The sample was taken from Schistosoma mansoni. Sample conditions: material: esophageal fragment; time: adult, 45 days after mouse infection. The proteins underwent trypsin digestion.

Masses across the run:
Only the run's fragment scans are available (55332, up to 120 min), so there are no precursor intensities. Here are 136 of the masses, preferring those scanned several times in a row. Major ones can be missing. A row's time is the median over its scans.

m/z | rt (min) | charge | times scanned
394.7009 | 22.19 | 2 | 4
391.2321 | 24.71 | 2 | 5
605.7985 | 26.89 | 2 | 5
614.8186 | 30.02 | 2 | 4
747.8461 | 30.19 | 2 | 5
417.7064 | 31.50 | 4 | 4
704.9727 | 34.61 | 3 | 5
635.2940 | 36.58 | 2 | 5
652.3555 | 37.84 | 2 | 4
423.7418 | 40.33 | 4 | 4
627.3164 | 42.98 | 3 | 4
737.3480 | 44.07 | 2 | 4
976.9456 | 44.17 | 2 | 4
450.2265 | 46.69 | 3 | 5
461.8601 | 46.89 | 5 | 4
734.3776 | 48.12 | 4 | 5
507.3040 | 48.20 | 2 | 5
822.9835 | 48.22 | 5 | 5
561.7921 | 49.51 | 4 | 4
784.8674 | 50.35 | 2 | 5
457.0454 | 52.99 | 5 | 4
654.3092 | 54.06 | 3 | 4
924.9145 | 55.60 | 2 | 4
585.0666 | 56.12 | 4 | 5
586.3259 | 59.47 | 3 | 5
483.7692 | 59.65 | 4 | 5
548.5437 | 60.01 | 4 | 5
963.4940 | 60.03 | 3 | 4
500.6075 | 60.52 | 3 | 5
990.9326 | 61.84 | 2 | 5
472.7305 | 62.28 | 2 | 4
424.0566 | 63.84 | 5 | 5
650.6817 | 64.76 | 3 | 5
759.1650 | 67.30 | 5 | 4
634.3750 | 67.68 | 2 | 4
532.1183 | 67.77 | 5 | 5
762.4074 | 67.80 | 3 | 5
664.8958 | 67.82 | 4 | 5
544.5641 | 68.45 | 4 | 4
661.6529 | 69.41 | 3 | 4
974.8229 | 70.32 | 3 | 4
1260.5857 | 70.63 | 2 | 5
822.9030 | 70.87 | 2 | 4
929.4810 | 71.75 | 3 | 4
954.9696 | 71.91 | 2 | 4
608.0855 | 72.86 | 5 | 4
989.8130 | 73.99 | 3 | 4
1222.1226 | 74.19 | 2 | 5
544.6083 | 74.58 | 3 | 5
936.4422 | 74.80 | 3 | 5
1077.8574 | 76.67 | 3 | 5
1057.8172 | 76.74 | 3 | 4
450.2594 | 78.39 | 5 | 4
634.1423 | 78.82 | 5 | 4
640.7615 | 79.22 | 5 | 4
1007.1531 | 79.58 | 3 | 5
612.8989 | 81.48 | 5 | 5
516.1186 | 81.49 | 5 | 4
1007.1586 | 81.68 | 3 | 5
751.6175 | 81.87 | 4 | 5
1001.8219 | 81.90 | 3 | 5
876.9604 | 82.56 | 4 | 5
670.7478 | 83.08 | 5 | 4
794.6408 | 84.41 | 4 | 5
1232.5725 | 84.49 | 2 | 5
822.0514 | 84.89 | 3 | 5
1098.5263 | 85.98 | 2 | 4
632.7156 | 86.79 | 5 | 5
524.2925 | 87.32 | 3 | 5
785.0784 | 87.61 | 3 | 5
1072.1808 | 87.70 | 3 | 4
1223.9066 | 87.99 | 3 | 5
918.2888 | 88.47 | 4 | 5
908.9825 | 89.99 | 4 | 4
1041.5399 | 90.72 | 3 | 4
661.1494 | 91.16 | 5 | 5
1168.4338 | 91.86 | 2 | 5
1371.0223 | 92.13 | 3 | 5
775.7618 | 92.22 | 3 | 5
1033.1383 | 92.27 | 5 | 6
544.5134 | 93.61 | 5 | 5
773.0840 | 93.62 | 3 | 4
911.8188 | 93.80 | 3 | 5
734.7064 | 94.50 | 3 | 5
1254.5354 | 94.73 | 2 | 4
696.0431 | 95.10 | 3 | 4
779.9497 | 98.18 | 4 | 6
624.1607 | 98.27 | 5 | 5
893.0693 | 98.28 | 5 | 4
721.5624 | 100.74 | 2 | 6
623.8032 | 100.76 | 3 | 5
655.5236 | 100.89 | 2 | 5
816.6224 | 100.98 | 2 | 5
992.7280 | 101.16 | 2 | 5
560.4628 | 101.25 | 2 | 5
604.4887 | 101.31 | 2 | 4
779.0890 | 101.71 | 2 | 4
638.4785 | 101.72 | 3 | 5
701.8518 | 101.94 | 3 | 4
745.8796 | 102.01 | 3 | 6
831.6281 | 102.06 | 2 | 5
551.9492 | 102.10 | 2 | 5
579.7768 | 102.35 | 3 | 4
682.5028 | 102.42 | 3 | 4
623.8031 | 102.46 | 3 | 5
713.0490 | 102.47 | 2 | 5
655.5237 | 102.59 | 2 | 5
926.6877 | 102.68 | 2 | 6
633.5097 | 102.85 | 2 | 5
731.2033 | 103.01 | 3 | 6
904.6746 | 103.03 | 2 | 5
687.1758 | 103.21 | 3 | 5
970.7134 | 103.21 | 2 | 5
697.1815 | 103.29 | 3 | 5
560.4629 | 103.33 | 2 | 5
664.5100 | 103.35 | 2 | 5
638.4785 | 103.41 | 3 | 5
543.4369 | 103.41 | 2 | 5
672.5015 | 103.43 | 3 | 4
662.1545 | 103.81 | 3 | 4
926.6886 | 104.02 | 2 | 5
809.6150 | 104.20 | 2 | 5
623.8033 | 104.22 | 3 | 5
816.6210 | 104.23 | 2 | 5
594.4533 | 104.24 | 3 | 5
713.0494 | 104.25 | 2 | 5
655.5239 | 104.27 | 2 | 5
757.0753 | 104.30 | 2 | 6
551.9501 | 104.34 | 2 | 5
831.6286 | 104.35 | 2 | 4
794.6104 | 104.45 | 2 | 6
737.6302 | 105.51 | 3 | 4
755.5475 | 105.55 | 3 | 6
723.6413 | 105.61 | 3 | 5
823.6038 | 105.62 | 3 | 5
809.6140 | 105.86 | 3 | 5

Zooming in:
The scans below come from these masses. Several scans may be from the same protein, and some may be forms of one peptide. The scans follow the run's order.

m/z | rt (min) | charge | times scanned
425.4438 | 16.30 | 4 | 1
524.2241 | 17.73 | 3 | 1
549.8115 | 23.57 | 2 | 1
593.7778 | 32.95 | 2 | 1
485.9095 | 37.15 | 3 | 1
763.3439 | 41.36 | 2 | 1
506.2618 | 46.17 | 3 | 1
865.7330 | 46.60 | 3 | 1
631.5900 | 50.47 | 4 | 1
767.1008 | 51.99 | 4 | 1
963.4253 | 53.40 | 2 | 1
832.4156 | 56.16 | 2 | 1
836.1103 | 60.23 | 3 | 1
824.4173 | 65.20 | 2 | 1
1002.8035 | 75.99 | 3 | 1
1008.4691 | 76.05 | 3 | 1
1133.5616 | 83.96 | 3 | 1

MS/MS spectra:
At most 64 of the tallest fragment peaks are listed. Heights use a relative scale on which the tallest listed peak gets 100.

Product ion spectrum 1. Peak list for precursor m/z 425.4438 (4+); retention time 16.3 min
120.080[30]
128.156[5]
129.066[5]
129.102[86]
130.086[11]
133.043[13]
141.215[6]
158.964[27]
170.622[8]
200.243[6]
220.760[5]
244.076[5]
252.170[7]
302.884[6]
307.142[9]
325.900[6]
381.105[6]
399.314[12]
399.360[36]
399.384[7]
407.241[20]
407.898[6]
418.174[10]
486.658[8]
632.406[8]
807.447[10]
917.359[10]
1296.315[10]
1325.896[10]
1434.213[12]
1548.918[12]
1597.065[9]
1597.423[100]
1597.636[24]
Assignments:
| m/z | ion |
|---|---|
| 307.142 | y(2) +C(cam)K |
| 129.102 | y(1)-H2O |
| 130.086 | y(1)-NH3 |
| 418.174 | y(3)-NH3 |
| 917.359 | y(7)-NH3 |
| 120.080 | F immonium |
| 133.043 | C(cam) immonium |
Hits:
1. KGGFC(cam)SKPNQC(cam)QC(cam)K (confidence 60%)
Source protein: Putative macroglobulin/complement (A0A3Q0KJ08), if the peptide is right

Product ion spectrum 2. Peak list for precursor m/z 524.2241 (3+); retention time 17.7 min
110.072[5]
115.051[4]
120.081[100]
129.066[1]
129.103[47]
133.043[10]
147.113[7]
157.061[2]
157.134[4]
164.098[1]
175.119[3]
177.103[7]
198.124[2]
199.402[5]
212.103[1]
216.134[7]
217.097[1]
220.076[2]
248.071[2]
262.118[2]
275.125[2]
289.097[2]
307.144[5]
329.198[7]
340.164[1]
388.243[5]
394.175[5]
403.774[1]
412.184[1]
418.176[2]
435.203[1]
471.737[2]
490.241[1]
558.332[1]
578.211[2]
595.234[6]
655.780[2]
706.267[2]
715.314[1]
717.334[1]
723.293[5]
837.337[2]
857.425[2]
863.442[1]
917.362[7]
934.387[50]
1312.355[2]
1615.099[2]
Assignments:
| m/z | ion |
|---|---|
| 147.113 | y(1) +K |
| 307.144 | y(2) +C(cam) |
| 435.203 | y(3) +Q |
| 595.234 | y(4) +C(cam) |
| 723.293 | y(5) +Q |
| 837.337 | y(6) +N |
| 934.387 | y(7) +P |
| 115.051 | b(2) +GG |
| 262.118 | b(3) +F |
| 129.103 | y(1)-H2O |
| 418.176 | y(3)-NH3 |
| 578.211 | y(4)-NH3 |
| 706.267 | y(5)-NH3 |
| 917.362 | y(7)-NH3 |
| 198.124 | int. SK-H2O |
| 212.103 | int. PN |
| 216.134 | int. SK |
| 220.076 | int. C(cam)S-CO |
| 248.071 | int. C(cam)S |
| 289.097 | int. QC(cam) |
| 340.164 | int. PNQ |
| 120.081 | F immonium |
| 133.043 | C(cam) immonium |
Hits:
1. GGFC(cam)SKPNQC(cam)QC(cam)K (confidence 99%)
Source protein: Putative macroglobulin/complement (A0A3Q0KJ08)

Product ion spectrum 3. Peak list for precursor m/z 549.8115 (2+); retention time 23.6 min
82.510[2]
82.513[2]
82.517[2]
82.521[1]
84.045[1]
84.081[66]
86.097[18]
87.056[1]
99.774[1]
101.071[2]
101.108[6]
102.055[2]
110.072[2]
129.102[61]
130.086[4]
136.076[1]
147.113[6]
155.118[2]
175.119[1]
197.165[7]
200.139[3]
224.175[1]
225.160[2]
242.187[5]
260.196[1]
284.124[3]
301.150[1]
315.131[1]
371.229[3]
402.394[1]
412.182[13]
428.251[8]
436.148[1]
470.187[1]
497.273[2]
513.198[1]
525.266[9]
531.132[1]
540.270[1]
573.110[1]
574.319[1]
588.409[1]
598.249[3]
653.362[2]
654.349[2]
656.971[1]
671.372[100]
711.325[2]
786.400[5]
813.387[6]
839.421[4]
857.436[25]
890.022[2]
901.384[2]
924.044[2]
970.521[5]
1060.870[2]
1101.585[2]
Assignments:
| m/z | ion |
|---|---|
| 147.113 | y(1) +K |
| 260.196 | y(2) +I |
| 574.319 | y(5) +GEQ |
| 671.372 | y(6) +P |
| 786.400 | y(7) +D |
| 857.436 | y(8) +A |
| 970.521 | y(9) +I |
| 242.187 | b(2) +KI |
| 428.251 | b(4) +AD |
| 839.421 | b(8) |
| 129.102 | y(1)-H2O |
| 130.086 | y(1)-NH3 |
| 371.229 | y(3)-NH3 |
| 653.362 | y(6)-H2O |
| 654.349 | y(6)-NH3 |
| 224.175 | b(2)-H2O |
| 225.160 | b(2)-NH3 |
| 101.108 | a(1) |
| 284.124 | int. ADP |
| 315.131 | int. GEQ |
| 412.182 | int. PGEQ |
| 525.266 | int. PGEQI |
| 84.045 | E-H2O immonium |
| 84.081 | K-NH3 immonium |
| 86.097 | L/I immonium |
| 101.071 | Q immonium |
| 102.055 | E immonium |
Hits:
1. KIADPGEQIK (confidence 99%)
Source protein: Putative macroglobulin/complement (A0A3Q0KJ08)

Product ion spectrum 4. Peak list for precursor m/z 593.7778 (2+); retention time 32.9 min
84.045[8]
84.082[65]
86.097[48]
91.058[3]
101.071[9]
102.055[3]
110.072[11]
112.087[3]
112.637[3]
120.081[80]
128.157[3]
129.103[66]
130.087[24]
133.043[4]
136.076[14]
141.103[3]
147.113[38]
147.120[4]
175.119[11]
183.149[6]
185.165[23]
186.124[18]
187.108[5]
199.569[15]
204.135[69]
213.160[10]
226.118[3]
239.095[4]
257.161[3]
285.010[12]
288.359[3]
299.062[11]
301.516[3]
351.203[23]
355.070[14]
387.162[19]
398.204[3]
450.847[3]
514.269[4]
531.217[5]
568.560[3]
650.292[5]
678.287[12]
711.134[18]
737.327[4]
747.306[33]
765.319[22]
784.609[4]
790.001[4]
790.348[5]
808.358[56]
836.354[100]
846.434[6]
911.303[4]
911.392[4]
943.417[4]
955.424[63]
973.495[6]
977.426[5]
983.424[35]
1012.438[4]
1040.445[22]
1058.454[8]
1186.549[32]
Assignments:
| m/z | ion |
|---|---|
| 147.113 | y(1) +K |
| 204.135 | y(2) +G |
| 351.203 | y(3) +F |
| 387.162 | b(3) +RDD |
| 531.217 | b(5) +GS |
| 678.287 | b(6) +F |
| 765.319 | b(7) +S |
| 836.354 | b(8) +A |
| 983.424 | b(9) +F |
| 1040.445 | b(10) +G |
| 129.103 | y(1)-H2O |
| 130.087 | y(1)-NH3 |
| 186.124 | y(2)-H2O |
| 187.108 | y(2)-NH3 |
| 1012.438 | y(10)-H2O |
| 747.306 | b(7)-H2O |
| 650.292 | a(6) |
| 737.327 | a(7) |
| 808.358 | a(8) |
| 955.424 | a(9) |
| 1186.549 | precursor |
| 84.082 | K-NH3 immonium |
| 112.087 | R-NH3 immonium |
| 120.081 | F immonium |
Hits:
1. RDDGSFSAFGK (confidence 99%)
Source protein: Putative macroglobulin/complement (A0A3Q0KJ08)

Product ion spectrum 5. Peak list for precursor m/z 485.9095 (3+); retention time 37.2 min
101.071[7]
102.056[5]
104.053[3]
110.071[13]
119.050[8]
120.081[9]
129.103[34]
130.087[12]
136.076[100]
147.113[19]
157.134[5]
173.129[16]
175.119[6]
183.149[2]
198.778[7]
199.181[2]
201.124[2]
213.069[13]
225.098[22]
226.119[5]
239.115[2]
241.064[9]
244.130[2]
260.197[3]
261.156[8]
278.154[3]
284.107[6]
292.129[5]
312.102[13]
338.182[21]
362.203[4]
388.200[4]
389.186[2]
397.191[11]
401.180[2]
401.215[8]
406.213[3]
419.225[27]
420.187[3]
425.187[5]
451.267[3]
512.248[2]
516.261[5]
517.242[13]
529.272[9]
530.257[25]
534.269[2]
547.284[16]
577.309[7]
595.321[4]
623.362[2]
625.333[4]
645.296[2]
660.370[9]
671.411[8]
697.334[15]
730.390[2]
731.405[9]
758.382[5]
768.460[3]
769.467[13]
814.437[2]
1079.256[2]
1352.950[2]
Assignments:
| m/z | ion |
|---|---|
| 147.113 | y(1) +K |
| 278.154 | y(2) +M |
| 406.213 | y(3) +Q |
| 534.269 | y(4) +Q |
| 697.334 | y(5) +Y |
| 225.098 | b(2) +SH |
| 338.182 | b(3) +I |
| 451.267 | b(4) +I |
| 595.321 | b(6) +SG |
| 758.382 | b(7) +Y |
| 129.103 | y(1)-H2O |
| 130.087 | y(1)-NH3 |
| 388.200 | y(3)-H2O |
| 389.186 | y(3)-NH3 |
| 516.261 | y(4)-H2O |
| 517.242 | y(4)-NH3 |
| 577.309 | b(6)-H2O |
| 730.390 | a(7) |
| 173.129 | int. IS-CO |
| 201.124 | int. IS |
| 292.129 | int. YQ |
| 420.187 | int. YQQ |
| 101.071 | Q immonium |
| 104.053 | M immonium |
| 110.071 | H immonium |
| 136.076 | Y immonium |
Hits:
1. SHIISGYYQQMK picked at isotope +1 (confidence 99%)
Source protein: Putative macroglobulin/complement (A0A3Q0KJ08)

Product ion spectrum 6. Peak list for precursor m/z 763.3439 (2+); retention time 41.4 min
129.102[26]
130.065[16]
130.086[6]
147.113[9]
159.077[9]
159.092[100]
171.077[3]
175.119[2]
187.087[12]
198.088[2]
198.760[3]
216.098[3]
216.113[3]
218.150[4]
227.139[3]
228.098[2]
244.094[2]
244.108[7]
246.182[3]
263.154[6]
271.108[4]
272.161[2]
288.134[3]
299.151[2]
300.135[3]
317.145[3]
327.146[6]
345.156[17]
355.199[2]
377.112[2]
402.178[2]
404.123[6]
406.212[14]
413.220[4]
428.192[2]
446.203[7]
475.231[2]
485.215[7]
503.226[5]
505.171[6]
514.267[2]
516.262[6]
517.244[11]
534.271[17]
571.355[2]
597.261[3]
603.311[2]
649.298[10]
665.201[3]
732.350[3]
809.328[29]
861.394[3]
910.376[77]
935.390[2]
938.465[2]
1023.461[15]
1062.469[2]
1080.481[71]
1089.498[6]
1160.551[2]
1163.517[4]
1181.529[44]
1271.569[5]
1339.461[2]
Assignments:
| m/z | ion |
|---|---|
| 147.113 | y(1) +K |
| 246.182 | y(2) +V |
| 406.212 | y(3) +C(cam) |
| 534.271 | y(4) +Q |
| 649.298 | y(5) +D |
| 809.328 | y(6) +C(cam) |
| 910.376 | y(7) +T |
| 1023.461 | y(8) +I |
| 1080.481 | y(9) +G |
| 1181.529 | y(10) +T |
| 159.077 | b(2) +TG |
| 345.156 | b(3) +W |
| 446.203 | b(4) +T |
| 503.226 | b(5) +G |
| 129.102 | y(1)-H2O |
| 130.086 | y(1)-NH3 |
| 516.262 | y(4)-H2O |
| 517.244 | y(4)-NH3 |
| 1062.469 | y(9)-H2O |
| 1163.517 | y(10)-H2O |
| 327.146 | b(3)-H2O |
| 428.192 | b(4)-H2O |
| 485.215 | b(5)-H2O |
| 475.231 | a(5) |
| 216.098 | int. DQ-CO |
| 216.113 | int. GW-CO |
| 244.094 | int. DQ |
| 244.108 | int. GW |
| 272.161 | int. TGI |
| 288.134 | int. WT |
| 377.112 | int. TC(cam)D |
| 402.178 | int. GWTG |
| 404.123 | int. C(cam)DQ |
| 505.171 | int. TC(cam)DQ |
| 159.092 | W immonium |
Hits:
1. TGWTGITC(cam)DQC(cam)VK (confidence 99%)
Source protein: Putative macroglobulin/complement (A0A3Q0KJ08)

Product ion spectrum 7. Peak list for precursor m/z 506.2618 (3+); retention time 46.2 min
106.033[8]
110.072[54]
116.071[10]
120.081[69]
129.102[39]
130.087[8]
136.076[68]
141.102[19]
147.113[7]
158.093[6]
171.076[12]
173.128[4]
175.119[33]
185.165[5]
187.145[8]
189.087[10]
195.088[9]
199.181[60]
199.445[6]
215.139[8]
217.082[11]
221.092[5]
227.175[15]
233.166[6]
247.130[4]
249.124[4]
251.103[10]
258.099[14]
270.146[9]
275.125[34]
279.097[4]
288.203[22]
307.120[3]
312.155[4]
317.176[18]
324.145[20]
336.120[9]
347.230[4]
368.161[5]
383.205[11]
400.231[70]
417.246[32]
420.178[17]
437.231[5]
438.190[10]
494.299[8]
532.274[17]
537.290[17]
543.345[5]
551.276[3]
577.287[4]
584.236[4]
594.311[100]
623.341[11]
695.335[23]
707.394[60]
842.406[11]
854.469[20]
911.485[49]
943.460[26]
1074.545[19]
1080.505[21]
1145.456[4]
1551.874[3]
Assignments:
| m/z | ion |
|---|---|
| 147.113 | y(1) +K |
| 347.230 | y(3) +TV |
| 494.299 | y(4) +F |
| 623.341 | y(5) +E |
| 275.125 | b(2) +HH |
| 438.190 | b(3) +Y |
| 551.276 | b(4) +I |
| 129.102 | y(1)-H2O |
| 130.087 | y(1)-NH3 |
| 420.178 | b(3)-H2O |
| 247.130 | a(2) |
| 110.072 | H immonium |
| 120.081 | F immonium |
| 136.076 | Y immonium |
Hits:
1. HHYIETIEFTVK (confidence 90%)
Source protein: Putative macroglobulin/complement (A0A3Q0KJ08)

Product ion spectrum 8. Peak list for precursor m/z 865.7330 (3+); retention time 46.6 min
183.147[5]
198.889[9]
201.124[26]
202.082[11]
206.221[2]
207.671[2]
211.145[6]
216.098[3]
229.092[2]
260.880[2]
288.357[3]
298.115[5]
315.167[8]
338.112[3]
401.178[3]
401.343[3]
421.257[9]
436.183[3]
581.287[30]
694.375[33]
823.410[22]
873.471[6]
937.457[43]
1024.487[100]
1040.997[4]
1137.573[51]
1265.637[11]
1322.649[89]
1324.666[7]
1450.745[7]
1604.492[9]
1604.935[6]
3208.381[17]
Assignments:
| m/z | ion |
|---|---|
| 421.257 | y(3) +FVR |
| 581.287 | y(4) +C(cam) |
| 694.375 | y(5) +L |
| 823.410 | y(6) +E |
| 937.457 | y(7) +N |
| 1024.487 | y(8) +S |
| 1137.573 | y(9) +L |
| 1265.637 | y(10) +Q |
| 1322.649 | y(11) +G |
| 1450.745 | y(12) +K |
| 201.124 | b(2) +SL |
| 315.167 | b(3) +N |
| 202.082 | int. NS |
| 229.092 | int. NN |
Hits:
1. SLNSNGDNNNDKGQLSNELC(cam)FVR (confidence 99%)
Source protein: Putative macroglobulin/complement (A0A3Q0KJ08)

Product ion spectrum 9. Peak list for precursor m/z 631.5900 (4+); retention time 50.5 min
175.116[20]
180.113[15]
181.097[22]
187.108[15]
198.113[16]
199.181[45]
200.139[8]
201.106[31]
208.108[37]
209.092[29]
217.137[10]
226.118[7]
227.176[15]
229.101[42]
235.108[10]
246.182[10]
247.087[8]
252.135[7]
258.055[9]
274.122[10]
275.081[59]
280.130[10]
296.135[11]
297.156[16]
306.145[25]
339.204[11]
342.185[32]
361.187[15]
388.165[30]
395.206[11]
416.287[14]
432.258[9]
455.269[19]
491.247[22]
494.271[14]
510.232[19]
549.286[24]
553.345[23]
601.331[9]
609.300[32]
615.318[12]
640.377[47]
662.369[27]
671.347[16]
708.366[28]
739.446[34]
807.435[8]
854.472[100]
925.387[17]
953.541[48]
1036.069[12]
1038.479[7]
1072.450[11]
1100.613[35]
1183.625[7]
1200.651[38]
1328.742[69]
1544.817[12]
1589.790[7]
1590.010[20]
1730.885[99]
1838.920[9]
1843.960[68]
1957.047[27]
Assignments:
| m/z | ion |
|---|---|
| 175.116 | y(1) +R |
| 671.347 | y(6) |
| 1200.651 | y(10) |
| 1328.742 | y(11) +K |
| 1544.817 | y(13) +TD |
| 1730.885 | y(15) +GE |
| 1843.960 | y(16) +L |
| 1957.047 | y(17) +I |
| 226.118 | b(2) +QP |
| 1183.625 | y(10)-NH3 |
| 208.108 | b(2)-H2O |
| 209.092 | b(2)-NH3 |
| 306.145 | b(3)-NH3 |
| 549.286 | b(5)-H2O |
| 662.369 | b(6)-H2O |
| 342.185 | int. PMI |
| 455.269 | int. PMII |
Hits:
1. QPPMIILGETDKPIYRPGENVR (confidence 90%)
Source protein: Putative macroglobulin/complement (A0A3Q0KJ08)
Likely co-fragmented peptide: NC(cam)IIWGNHSNTQFVDVSHAVVK (4+), giving y(2) 246.182, b(2) 275.081, b(3) 388.165, y(4) 416.287, y(5) 553.345, y(6) 640.377, y(7) 739.446, y(8) 854.472, y(9) 953.541, y(10) 1100.613, y(17) 1838.920

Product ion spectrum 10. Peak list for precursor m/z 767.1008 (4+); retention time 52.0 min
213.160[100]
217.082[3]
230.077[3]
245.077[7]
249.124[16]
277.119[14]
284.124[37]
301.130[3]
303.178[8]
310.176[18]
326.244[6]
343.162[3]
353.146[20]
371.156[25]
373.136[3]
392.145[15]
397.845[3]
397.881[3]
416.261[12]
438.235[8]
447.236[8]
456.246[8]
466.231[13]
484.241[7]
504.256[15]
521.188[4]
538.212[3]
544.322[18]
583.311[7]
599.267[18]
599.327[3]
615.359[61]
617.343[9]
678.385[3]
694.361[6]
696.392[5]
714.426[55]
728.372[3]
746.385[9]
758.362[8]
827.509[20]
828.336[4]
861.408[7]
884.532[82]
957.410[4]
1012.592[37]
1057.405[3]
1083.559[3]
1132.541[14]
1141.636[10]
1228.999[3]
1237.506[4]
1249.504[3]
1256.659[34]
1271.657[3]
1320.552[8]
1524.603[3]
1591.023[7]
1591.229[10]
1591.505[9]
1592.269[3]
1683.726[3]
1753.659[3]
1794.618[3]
Assignments:
| m/z | ion |
|---|---|
| 310.176 | y(2) +YK |
| 447.236 | y(3) +H |
| 504.256 | y(4) +G |
| 617.343 | y(5) +L |
| 746.385 | y(6) +E |
| 861.408 | y(7) +D |
| 1132.541 | y(9) +RD |
| 1683.726 | y(13) |
| 213.160 | b(2) +IV |
| 326.244 | b(3) +I |
| 696.392 | b(7) |
| 728.372 | y(6)-H2O |
| 678.385 | b(7)-H2O |
| 284.124 | int. PAD |
| 343.162 | int. IDN |
| 371.156 | int. PADS |
| 484.241 | int. PADSI |
| 599.267 | int. PADSID |
Hits:
1. IVIPADSIDNDNDYC(cam)IDRDDELGHYK (confidence 90%)
Source protein: Putative macroglobulin/complement (A0A3Q0KJ08)
Likely co-fragmented peptide: FEDEQGLVAQLQR (2+), giving b(2) 277.119, y(2) 303.178, b(3) 392.145, y(3) 416.261, b(4) 521.188, y(4) 544.322, y(5) 615.359, y(6) 714.426, y(7) 827.509, y(8) 884.532, y(9) 1012.592, y(10) 1141.636, y(11) 1256.659

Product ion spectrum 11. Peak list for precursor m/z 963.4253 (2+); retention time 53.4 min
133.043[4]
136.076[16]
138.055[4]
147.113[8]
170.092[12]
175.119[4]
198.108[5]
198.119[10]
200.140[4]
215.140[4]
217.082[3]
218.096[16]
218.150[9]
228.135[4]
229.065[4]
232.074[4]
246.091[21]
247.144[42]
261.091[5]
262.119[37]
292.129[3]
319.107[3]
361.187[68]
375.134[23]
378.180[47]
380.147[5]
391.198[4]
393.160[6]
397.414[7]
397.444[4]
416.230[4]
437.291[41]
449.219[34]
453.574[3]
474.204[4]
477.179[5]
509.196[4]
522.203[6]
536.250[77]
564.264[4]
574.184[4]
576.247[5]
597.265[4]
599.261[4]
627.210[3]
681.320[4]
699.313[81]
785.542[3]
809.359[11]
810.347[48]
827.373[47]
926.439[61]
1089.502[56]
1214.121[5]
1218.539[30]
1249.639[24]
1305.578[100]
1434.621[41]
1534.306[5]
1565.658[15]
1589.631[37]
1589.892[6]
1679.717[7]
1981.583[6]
Assignments:
| m/z | ion |
|---|---|
| 147.113 | y(1) +K |
| 218.150 | y(2) +A |
| 378.180 | y(3) +C(cam) |
| 449.219 | y(4) +A |
| 536.250 | y(5) +S |
| 699.313 | y(6) +Y |
| 827.373 | y(7) +Q |
| 926.439 | y(8) +V |
| 1089.502 | y(9) +Y |
| 1218.539 | y(10) +E |
| 1305.578 | y(11) +S |
| 1434.621 | y(12) +E |
| 1565.658 | y(13) +M |
| 1679.717 | y(14) +N |
| 247.144 | b(2) +VF |
| 361.187 | b(3) +N |
| 200.140 | y(2)-H2O |
| 809.359 | y(7)-H2O |
| 810.347 | y(7)-NH3 |
| 217.082 | int. ES |
| 218.096 | int. NM-CO |
| 228.135 | int. VQ |
| 232.074 | int. AC(cam) |
| 246.091 | int. NM |
| 261.091 | int. ME |
| 262.119 | int. FN |
| 292.129 | int. QY |
| 319.107 | int. SAC(cam) |
| 375.134 | int. NME |
| 380.147 | int. SEY |
| 391.198 | int. YVQ |
| 393.160 | int. FNM |
| 522.203 | int. FNME |
| 133.043 | C(cam) immonium |
| 136.076 | Y immonium |
Hits:
1. VFNMESEYVQYSAC(cam)AK (confidence 99%)
Source protein: Putative macroglobulin/complement (A0A3Q0KJ08)

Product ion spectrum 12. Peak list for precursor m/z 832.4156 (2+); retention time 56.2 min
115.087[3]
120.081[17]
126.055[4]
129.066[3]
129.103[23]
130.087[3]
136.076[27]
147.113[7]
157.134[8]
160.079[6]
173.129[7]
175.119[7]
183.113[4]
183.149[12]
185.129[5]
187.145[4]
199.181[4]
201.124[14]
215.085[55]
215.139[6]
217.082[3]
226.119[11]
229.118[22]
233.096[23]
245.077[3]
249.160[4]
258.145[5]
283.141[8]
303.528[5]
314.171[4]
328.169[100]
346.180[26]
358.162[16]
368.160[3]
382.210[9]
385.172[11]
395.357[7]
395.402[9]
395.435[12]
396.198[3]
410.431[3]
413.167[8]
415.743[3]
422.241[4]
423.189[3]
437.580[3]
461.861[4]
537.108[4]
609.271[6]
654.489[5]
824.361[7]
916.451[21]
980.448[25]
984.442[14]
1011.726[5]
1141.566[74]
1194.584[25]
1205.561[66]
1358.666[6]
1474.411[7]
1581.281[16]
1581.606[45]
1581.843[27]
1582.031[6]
Assignments:
| m/z | ion |
|---|---|
| 147.113 | y(1) +K |
| 423.189 | y(3) +M(ox)E |
| 609.271 | y(4) +W |
| 824.361 | y(6) +SQ |
| 980.448 | y(8) +GV |
| 1205.561 | y(10) +PQ |
| 233.096 | b(2) +MT |
| 346.180 | b(3) +I |
| 129.103 | y(1)-H2O |
| 130.087 | y(1)-NH3 |
| 258.145 | y(2)-H2O |
| 916.451 | y(8)-CH4SO |
| 1141.566 | y(10)-CH4SO |
| 215.085 | b(2)-H2O |
| 328.169 | b(3)-H2O |
| 283.141 | int. PQG |
| 382.210 | int. PQGV |
Hits:
1. MTIIPQGVSQWM(ox)EK (confidence 99%)
Source protein: Putative macroglobulin/complement (A0A3Q0KJ08)

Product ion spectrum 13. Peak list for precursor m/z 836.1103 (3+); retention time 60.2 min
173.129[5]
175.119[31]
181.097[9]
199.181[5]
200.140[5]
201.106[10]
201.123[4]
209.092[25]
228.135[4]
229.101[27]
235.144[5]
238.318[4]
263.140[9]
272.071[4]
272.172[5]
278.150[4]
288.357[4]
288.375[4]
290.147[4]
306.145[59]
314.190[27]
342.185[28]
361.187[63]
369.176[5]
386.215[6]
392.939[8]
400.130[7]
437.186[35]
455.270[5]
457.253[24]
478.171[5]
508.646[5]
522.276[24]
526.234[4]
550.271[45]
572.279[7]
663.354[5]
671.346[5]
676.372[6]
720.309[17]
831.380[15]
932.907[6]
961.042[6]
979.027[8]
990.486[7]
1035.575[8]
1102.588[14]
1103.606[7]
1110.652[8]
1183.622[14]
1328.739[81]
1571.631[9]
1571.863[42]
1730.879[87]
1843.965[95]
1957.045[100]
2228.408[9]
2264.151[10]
Against scan 9, the neutral mass is about 17.02 Da lighter. Shared peaks include scan 9's y(1), y(6), y(11), y(15), y(16) and y(17). Moved by the same mass: that scan's b(2) to 209.092.
Assignments:
| m/z | ion |
|---|---|
| 175.119 | y(1) +R |
| 671.346 | y(6) |
| 1103.606 | y(9) +IYR |
| 1328.739 | y(11) +KP |
| 1730.879 | y(15) |
| 1843.965 | y(16) +L |
| 1957.045 | y(17) +I |
| 979.027 | y(17)²⁺ |
| 1035.575 | y(18)²⁺ +I |
| 209.092 | b(2) +(pyro)-QP |
| 306.145 | b(3) +P |
| 437.186 | b(4) +M |
| 550.271 | b(5) +I |
| 663.354 | b(6) +I |
| 1183.622 | y(10)-NH3 |
| 181.097 | a(2) |
| 278.150 | a(3) |
| 522.276 | a(5) |
| 201.106 | int. PM-CO |
| 229.101 | int. PM |
| 342.185 | int. PMI |
| 455.270 | int. PMII |
Hits:
1. (pyro)-QPPMIILGETDKPIYRPGENVR (confidence 90%)
Source protein: Putative macroglobulin/complement (A0A3Q0KJ08)

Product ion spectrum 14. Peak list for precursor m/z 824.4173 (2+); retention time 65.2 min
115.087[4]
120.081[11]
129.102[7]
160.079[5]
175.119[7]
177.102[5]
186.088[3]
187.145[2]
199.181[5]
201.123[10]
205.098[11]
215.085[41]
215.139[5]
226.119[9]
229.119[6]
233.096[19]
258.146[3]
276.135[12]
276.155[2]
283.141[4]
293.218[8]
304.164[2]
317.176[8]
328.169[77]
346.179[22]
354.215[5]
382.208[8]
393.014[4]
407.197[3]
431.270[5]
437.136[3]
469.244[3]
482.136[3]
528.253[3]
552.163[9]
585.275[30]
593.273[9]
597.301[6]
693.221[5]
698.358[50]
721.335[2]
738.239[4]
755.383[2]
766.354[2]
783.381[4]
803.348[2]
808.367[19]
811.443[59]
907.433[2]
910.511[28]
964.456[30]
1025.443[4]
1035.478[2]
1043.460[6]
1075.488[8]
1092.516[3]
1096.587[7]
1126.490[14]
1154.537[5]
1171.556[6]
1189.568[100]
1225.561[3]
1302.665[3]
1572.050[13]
Against scan 12, this peptide measures about 16.00 Da lighter. Shared peaks include scan 12's b(2) and b(3). Moved by the same mass: that scan's y(3) to 407.197, y(4) to 593.273, y(6) to 808.367, y(8) to 964.456, y(10) to 1189.568.
Assignments:
| m/z | ion |
|---|---|
| 276.155 | y(2) +EK |
| 407.197 | y(3) +M |
| 593.273 | y(4) +W |
| 721.335 | y(5) +Q |
| 808.367 | y(6) +S |
| 907.433 | y(7) +V |
| 964.456 | y(8) +G |
| 1092.516 | y(9) +Q |
| 1189.568 | y(10) +P |
| 233.096 | b(2) +MT |
| 346.179 | b(3) +I |
| 129.102 | y(1)-H2O |
| 258.146 | y(2)-H2O |
| 1075.488 | y(9)-NH3 |
| 1171.556 | y(10)-H2O |
| 215.085 | b(2)-H2O |
| 328.169 | b(3)-H2O |
| 205.098 | a(2) |
| 186.088 | int. QG |
| 187.145 | int. TI-CO |
| 215.139 | int. TI |
| 226.119 | int. PQ |
| 283.141 | int. PQG |
| 382.208 | int. PQGV |
| 469.244 | int. PQGVS |
| 597.301 | int. PQGVSQ |
Hits:
1. MTIIPQGVSQWMEK (confidence 99%)
Source protein: Putative macroglobulin/complement (A0A3Q0KJ08)

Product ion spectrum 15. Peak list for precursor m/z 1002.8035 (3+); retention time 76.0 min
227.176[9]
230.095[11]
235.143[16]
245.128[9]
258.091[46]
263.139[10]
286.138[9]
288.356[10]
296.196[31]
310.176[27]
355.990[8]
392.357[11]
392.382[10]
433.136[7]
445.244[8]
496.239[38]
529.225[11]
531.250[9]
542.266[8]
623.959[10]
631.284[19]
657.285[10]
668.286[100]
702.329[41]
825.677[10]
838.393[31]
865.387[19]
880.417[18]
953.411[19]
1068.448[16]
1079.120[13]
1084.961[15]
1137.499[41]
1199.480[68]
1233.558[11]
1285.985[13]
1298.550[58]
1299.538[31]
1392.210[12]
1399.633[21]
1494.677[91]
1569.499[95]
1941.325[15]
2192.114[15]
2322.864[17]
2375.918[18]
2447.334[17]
Assignments:
| m/z | ion |
|---|---|
| 310.176 | y(2) +YK |
| 496.239 | y(4) +GE |
| 668.286 | y(6) +GD |
| 838.393 | y(8) +AV |
| 953.411 | y(9) +D |
| 1068.448 | y(10) +D |
| 1199.480 | y(11) +M |
| 1298.550 | y(12) +V |
| 1494.677 | y(14) +PV |
| 263.139 | b(2) +VY |
| 1399.633 | b(12) |
| 245.128 | b(2)-H2O |
| 235.143 | a(2) |
| 230.095 | int. PC(cam)-CO |
| 258.091 | int. PC(cam) |
| 286.138 | int. DAV |
| 296.196 | int. PVV |
| 433.136 | int. MDDA |
| 445.244 | int. PYLA |
| 542.266 | int. PVVMD |
| 702.329 | int. PC(cam)PYLA |
Hits:
1. VYPC(cam)PYLAYSNALPVVMDDAVGDGEYK (confidence 90%)
Source protein: Putative macroglobulin/complement (A0A3Q0KJ08)

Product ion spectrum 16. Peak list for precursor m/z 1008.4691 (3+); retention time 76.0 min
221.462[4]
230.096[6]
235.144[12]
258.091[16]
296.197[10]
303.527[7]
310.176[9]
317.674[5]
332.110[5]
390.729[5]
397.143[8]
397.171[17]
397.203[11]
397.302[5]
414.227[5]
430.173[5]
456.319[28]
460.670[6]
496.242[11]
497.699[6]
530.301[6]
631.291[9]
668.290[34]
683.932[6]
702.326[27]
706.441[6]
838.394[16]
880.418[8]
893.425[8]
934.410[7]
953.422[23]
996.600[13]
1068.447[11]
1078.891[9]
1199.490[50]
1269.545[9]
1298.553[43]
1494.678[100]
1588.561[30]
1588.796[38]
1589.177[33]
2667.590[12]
Assignments:
| m/z | ion |
|---|---|
| 310.176 | y(2) +YK |
| 496.242 | y(4) +GE |
| 668.290 | y(6) +GD |
| 838.394 | y(8) +AV |
| 953.422 | y(9) +D |
| 1068.447 | y(10) +D |
| 1199.490 | y(11) +M |
| 1298.553 | y(12) +V |
| 1494.678 | y(14) +PV |
| 235.144 | a(2) |
| 230.096 | int. C(cam)P-CO |
| 258.091 | int. C(cam)P |
| 296.197 | int. PVV |
Hits:
1. VYP(ox)C(cam)PYLAYSNALPVVMDDAVGDGEYK picked at isotope +1 (confidence 45%)
2. VYPC(cam)P(ox)YLAYSNALPVVMDDAVGDGEYK picked at isotope +1 (confidence 45%)
The fragments leave the site open.
Source protein: Putative macroglobulin/complement (A0A3Q0KJ08)

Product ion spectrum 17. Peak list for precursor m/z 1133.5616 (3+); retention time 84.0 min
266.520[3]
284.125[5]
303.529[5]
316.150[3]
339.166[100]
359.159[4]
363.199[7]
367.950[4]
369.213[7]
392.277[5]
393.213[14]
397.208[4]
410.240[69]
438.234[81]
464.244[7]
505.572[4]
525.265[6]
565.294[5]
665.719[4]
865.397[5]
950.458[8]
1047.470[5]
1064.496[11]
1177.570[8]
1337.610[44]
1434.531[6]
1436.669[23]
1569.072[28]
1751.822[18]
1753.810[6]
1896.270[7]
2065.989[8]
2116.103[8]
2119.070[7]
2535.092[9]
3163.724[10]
Assignments:
| m/z | ion |
|---|---|
| 363.199 | y(3) +STR |
| 464.244 | y(4) +T |
| 565.294 | y(5) +T |
| 950.458 | y(8) +EQQ |
| 1064.496 | y(9) +N |
| 1177.570 | y(10) +L |
| 1337.610 | y(11) +C(cam) |
| 1436.669 | y(12) +V |
| 1751.822 | y(15) +SDI |
| 339.166 | b(3) +(pyro)-QIN |
| 438.234 | b(4) +V |
| 1047.470 | y(9)-NH3 |
| 410.240 | a(4) |
| 284.125 | int. PEG |
| 316.150 | int. LSD |
| 359.159 | int. QET |
| 397.208 | int. IPEG |
| 525.265 | int. PEGIQ |
Hits:
1. (pyro)-QINVIPEGIQQETTLSDIVC(cam)LNEQQTTSTR (confidence 90%)
Source protein: Putative macroglobulin/complement (A0A3Q0KJ08)

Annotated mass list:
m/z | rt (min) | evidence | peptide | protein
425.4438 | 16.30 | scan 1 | KGGFC(cam)SKPNQC(cam)QC(cam)K (uncertain) | Putative macroglobulin/complement (A0A3Q0KJ08), if the peptide is right
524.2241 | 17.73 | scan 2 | GGFC(cam)SKPNQC(cam)QC(cam)K | Putative macroglobulin/complement (A0A3Q0KJ08)
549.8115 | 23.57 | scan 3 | KIADPGEQIK | Putative macroglobulin/complement (A0A3Q0KJ08)
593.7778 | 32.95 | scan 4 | RDDGSFSAFGK | Putative macroglobulin/complement (A0A3Q0KJ08)
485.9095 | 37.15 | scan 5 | SHIISGYYQQMK picked at isotope +1 | Putative macroglobulin/complement (A0A3Q0KJ08)
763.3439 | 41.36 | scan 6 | TGWTGITC(cam)DQC(cam)VK | Putative macroglobulin/complement (A0A3Q0KJ08)
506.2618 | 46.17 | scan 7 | HHYIETIEFTVK | Putative macroglobulin/complement (A0A3Q0KJ08)
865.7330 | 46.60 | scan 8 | SLNSNGDNNNDKGQLSNELC(cam)FVR | Putative macroglobulin/complement (A0A3Q0KJ08)
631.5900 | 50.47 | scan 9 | QPPMIILGETDKPIYRPGENVR | Putative macroglobulin/complement (A0A3Q0KJ08)
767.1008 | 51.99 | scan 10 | IVIPADSIDNDNDYC(cam)IDRDDELGHYK | Putative macroglobulin/complement (A0A3Q0KJ08)
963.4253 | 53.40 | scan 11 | VFNMESEYVQYSAC(cam)AK | Putative macroglobulin/complement (A0A3Q0KJ08)
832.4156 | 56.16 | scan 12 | MTIIPQGVSQWM(ox)EK | Putative macroglobulin/complement (A0A3Q0KJ08)
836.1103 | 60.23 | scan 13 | (pyro)-QPPMIILGETDKPIYRPGENVR | Putative macroglobulin/complement (A0A3Q0KJ08)
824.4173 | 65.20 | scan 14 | MTIIPQGVSQWMEK | Putative macroglobulin/complement (A0A3Q0KJ08)
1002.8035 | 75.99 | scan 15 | VYPC(cam)PYLAYSNALPVVMDDAVGDGEYK | Putative macroglobulin/complement (A0A3Q0KJ08)
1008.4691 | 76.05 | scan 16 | VYP(ox)C(cam)PYLAYSNALPVVMDDAVGDGEYK picked at isotope +1 (site uncertain) | Putative macroglobulin/complement (A0A3Q0KJ08)
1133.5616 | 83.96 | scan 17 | (pyro)-QINVIPEGIQQETTLSDIVC(cam)LNEQQTTSTR | Putative macroglobulin/complement (A0A3Q0KJ08)

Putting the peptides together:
- Scans 2, 3, 4, 5, 6, 7, 8, 9, 10, 11, 12, 13, 14, 15, 16 and 17: 13 peptides of Putative macroglobulin/complement (A0A3Q0KJ08). These scans cover residues 174-195, 294-305, 321-336, 663-688, 721-746, 891-914, 922-944, 1010-1036, 1283-1312, 1394-1405 and 1408-1418 of its 2124 residues. Scan 1 may belong here too.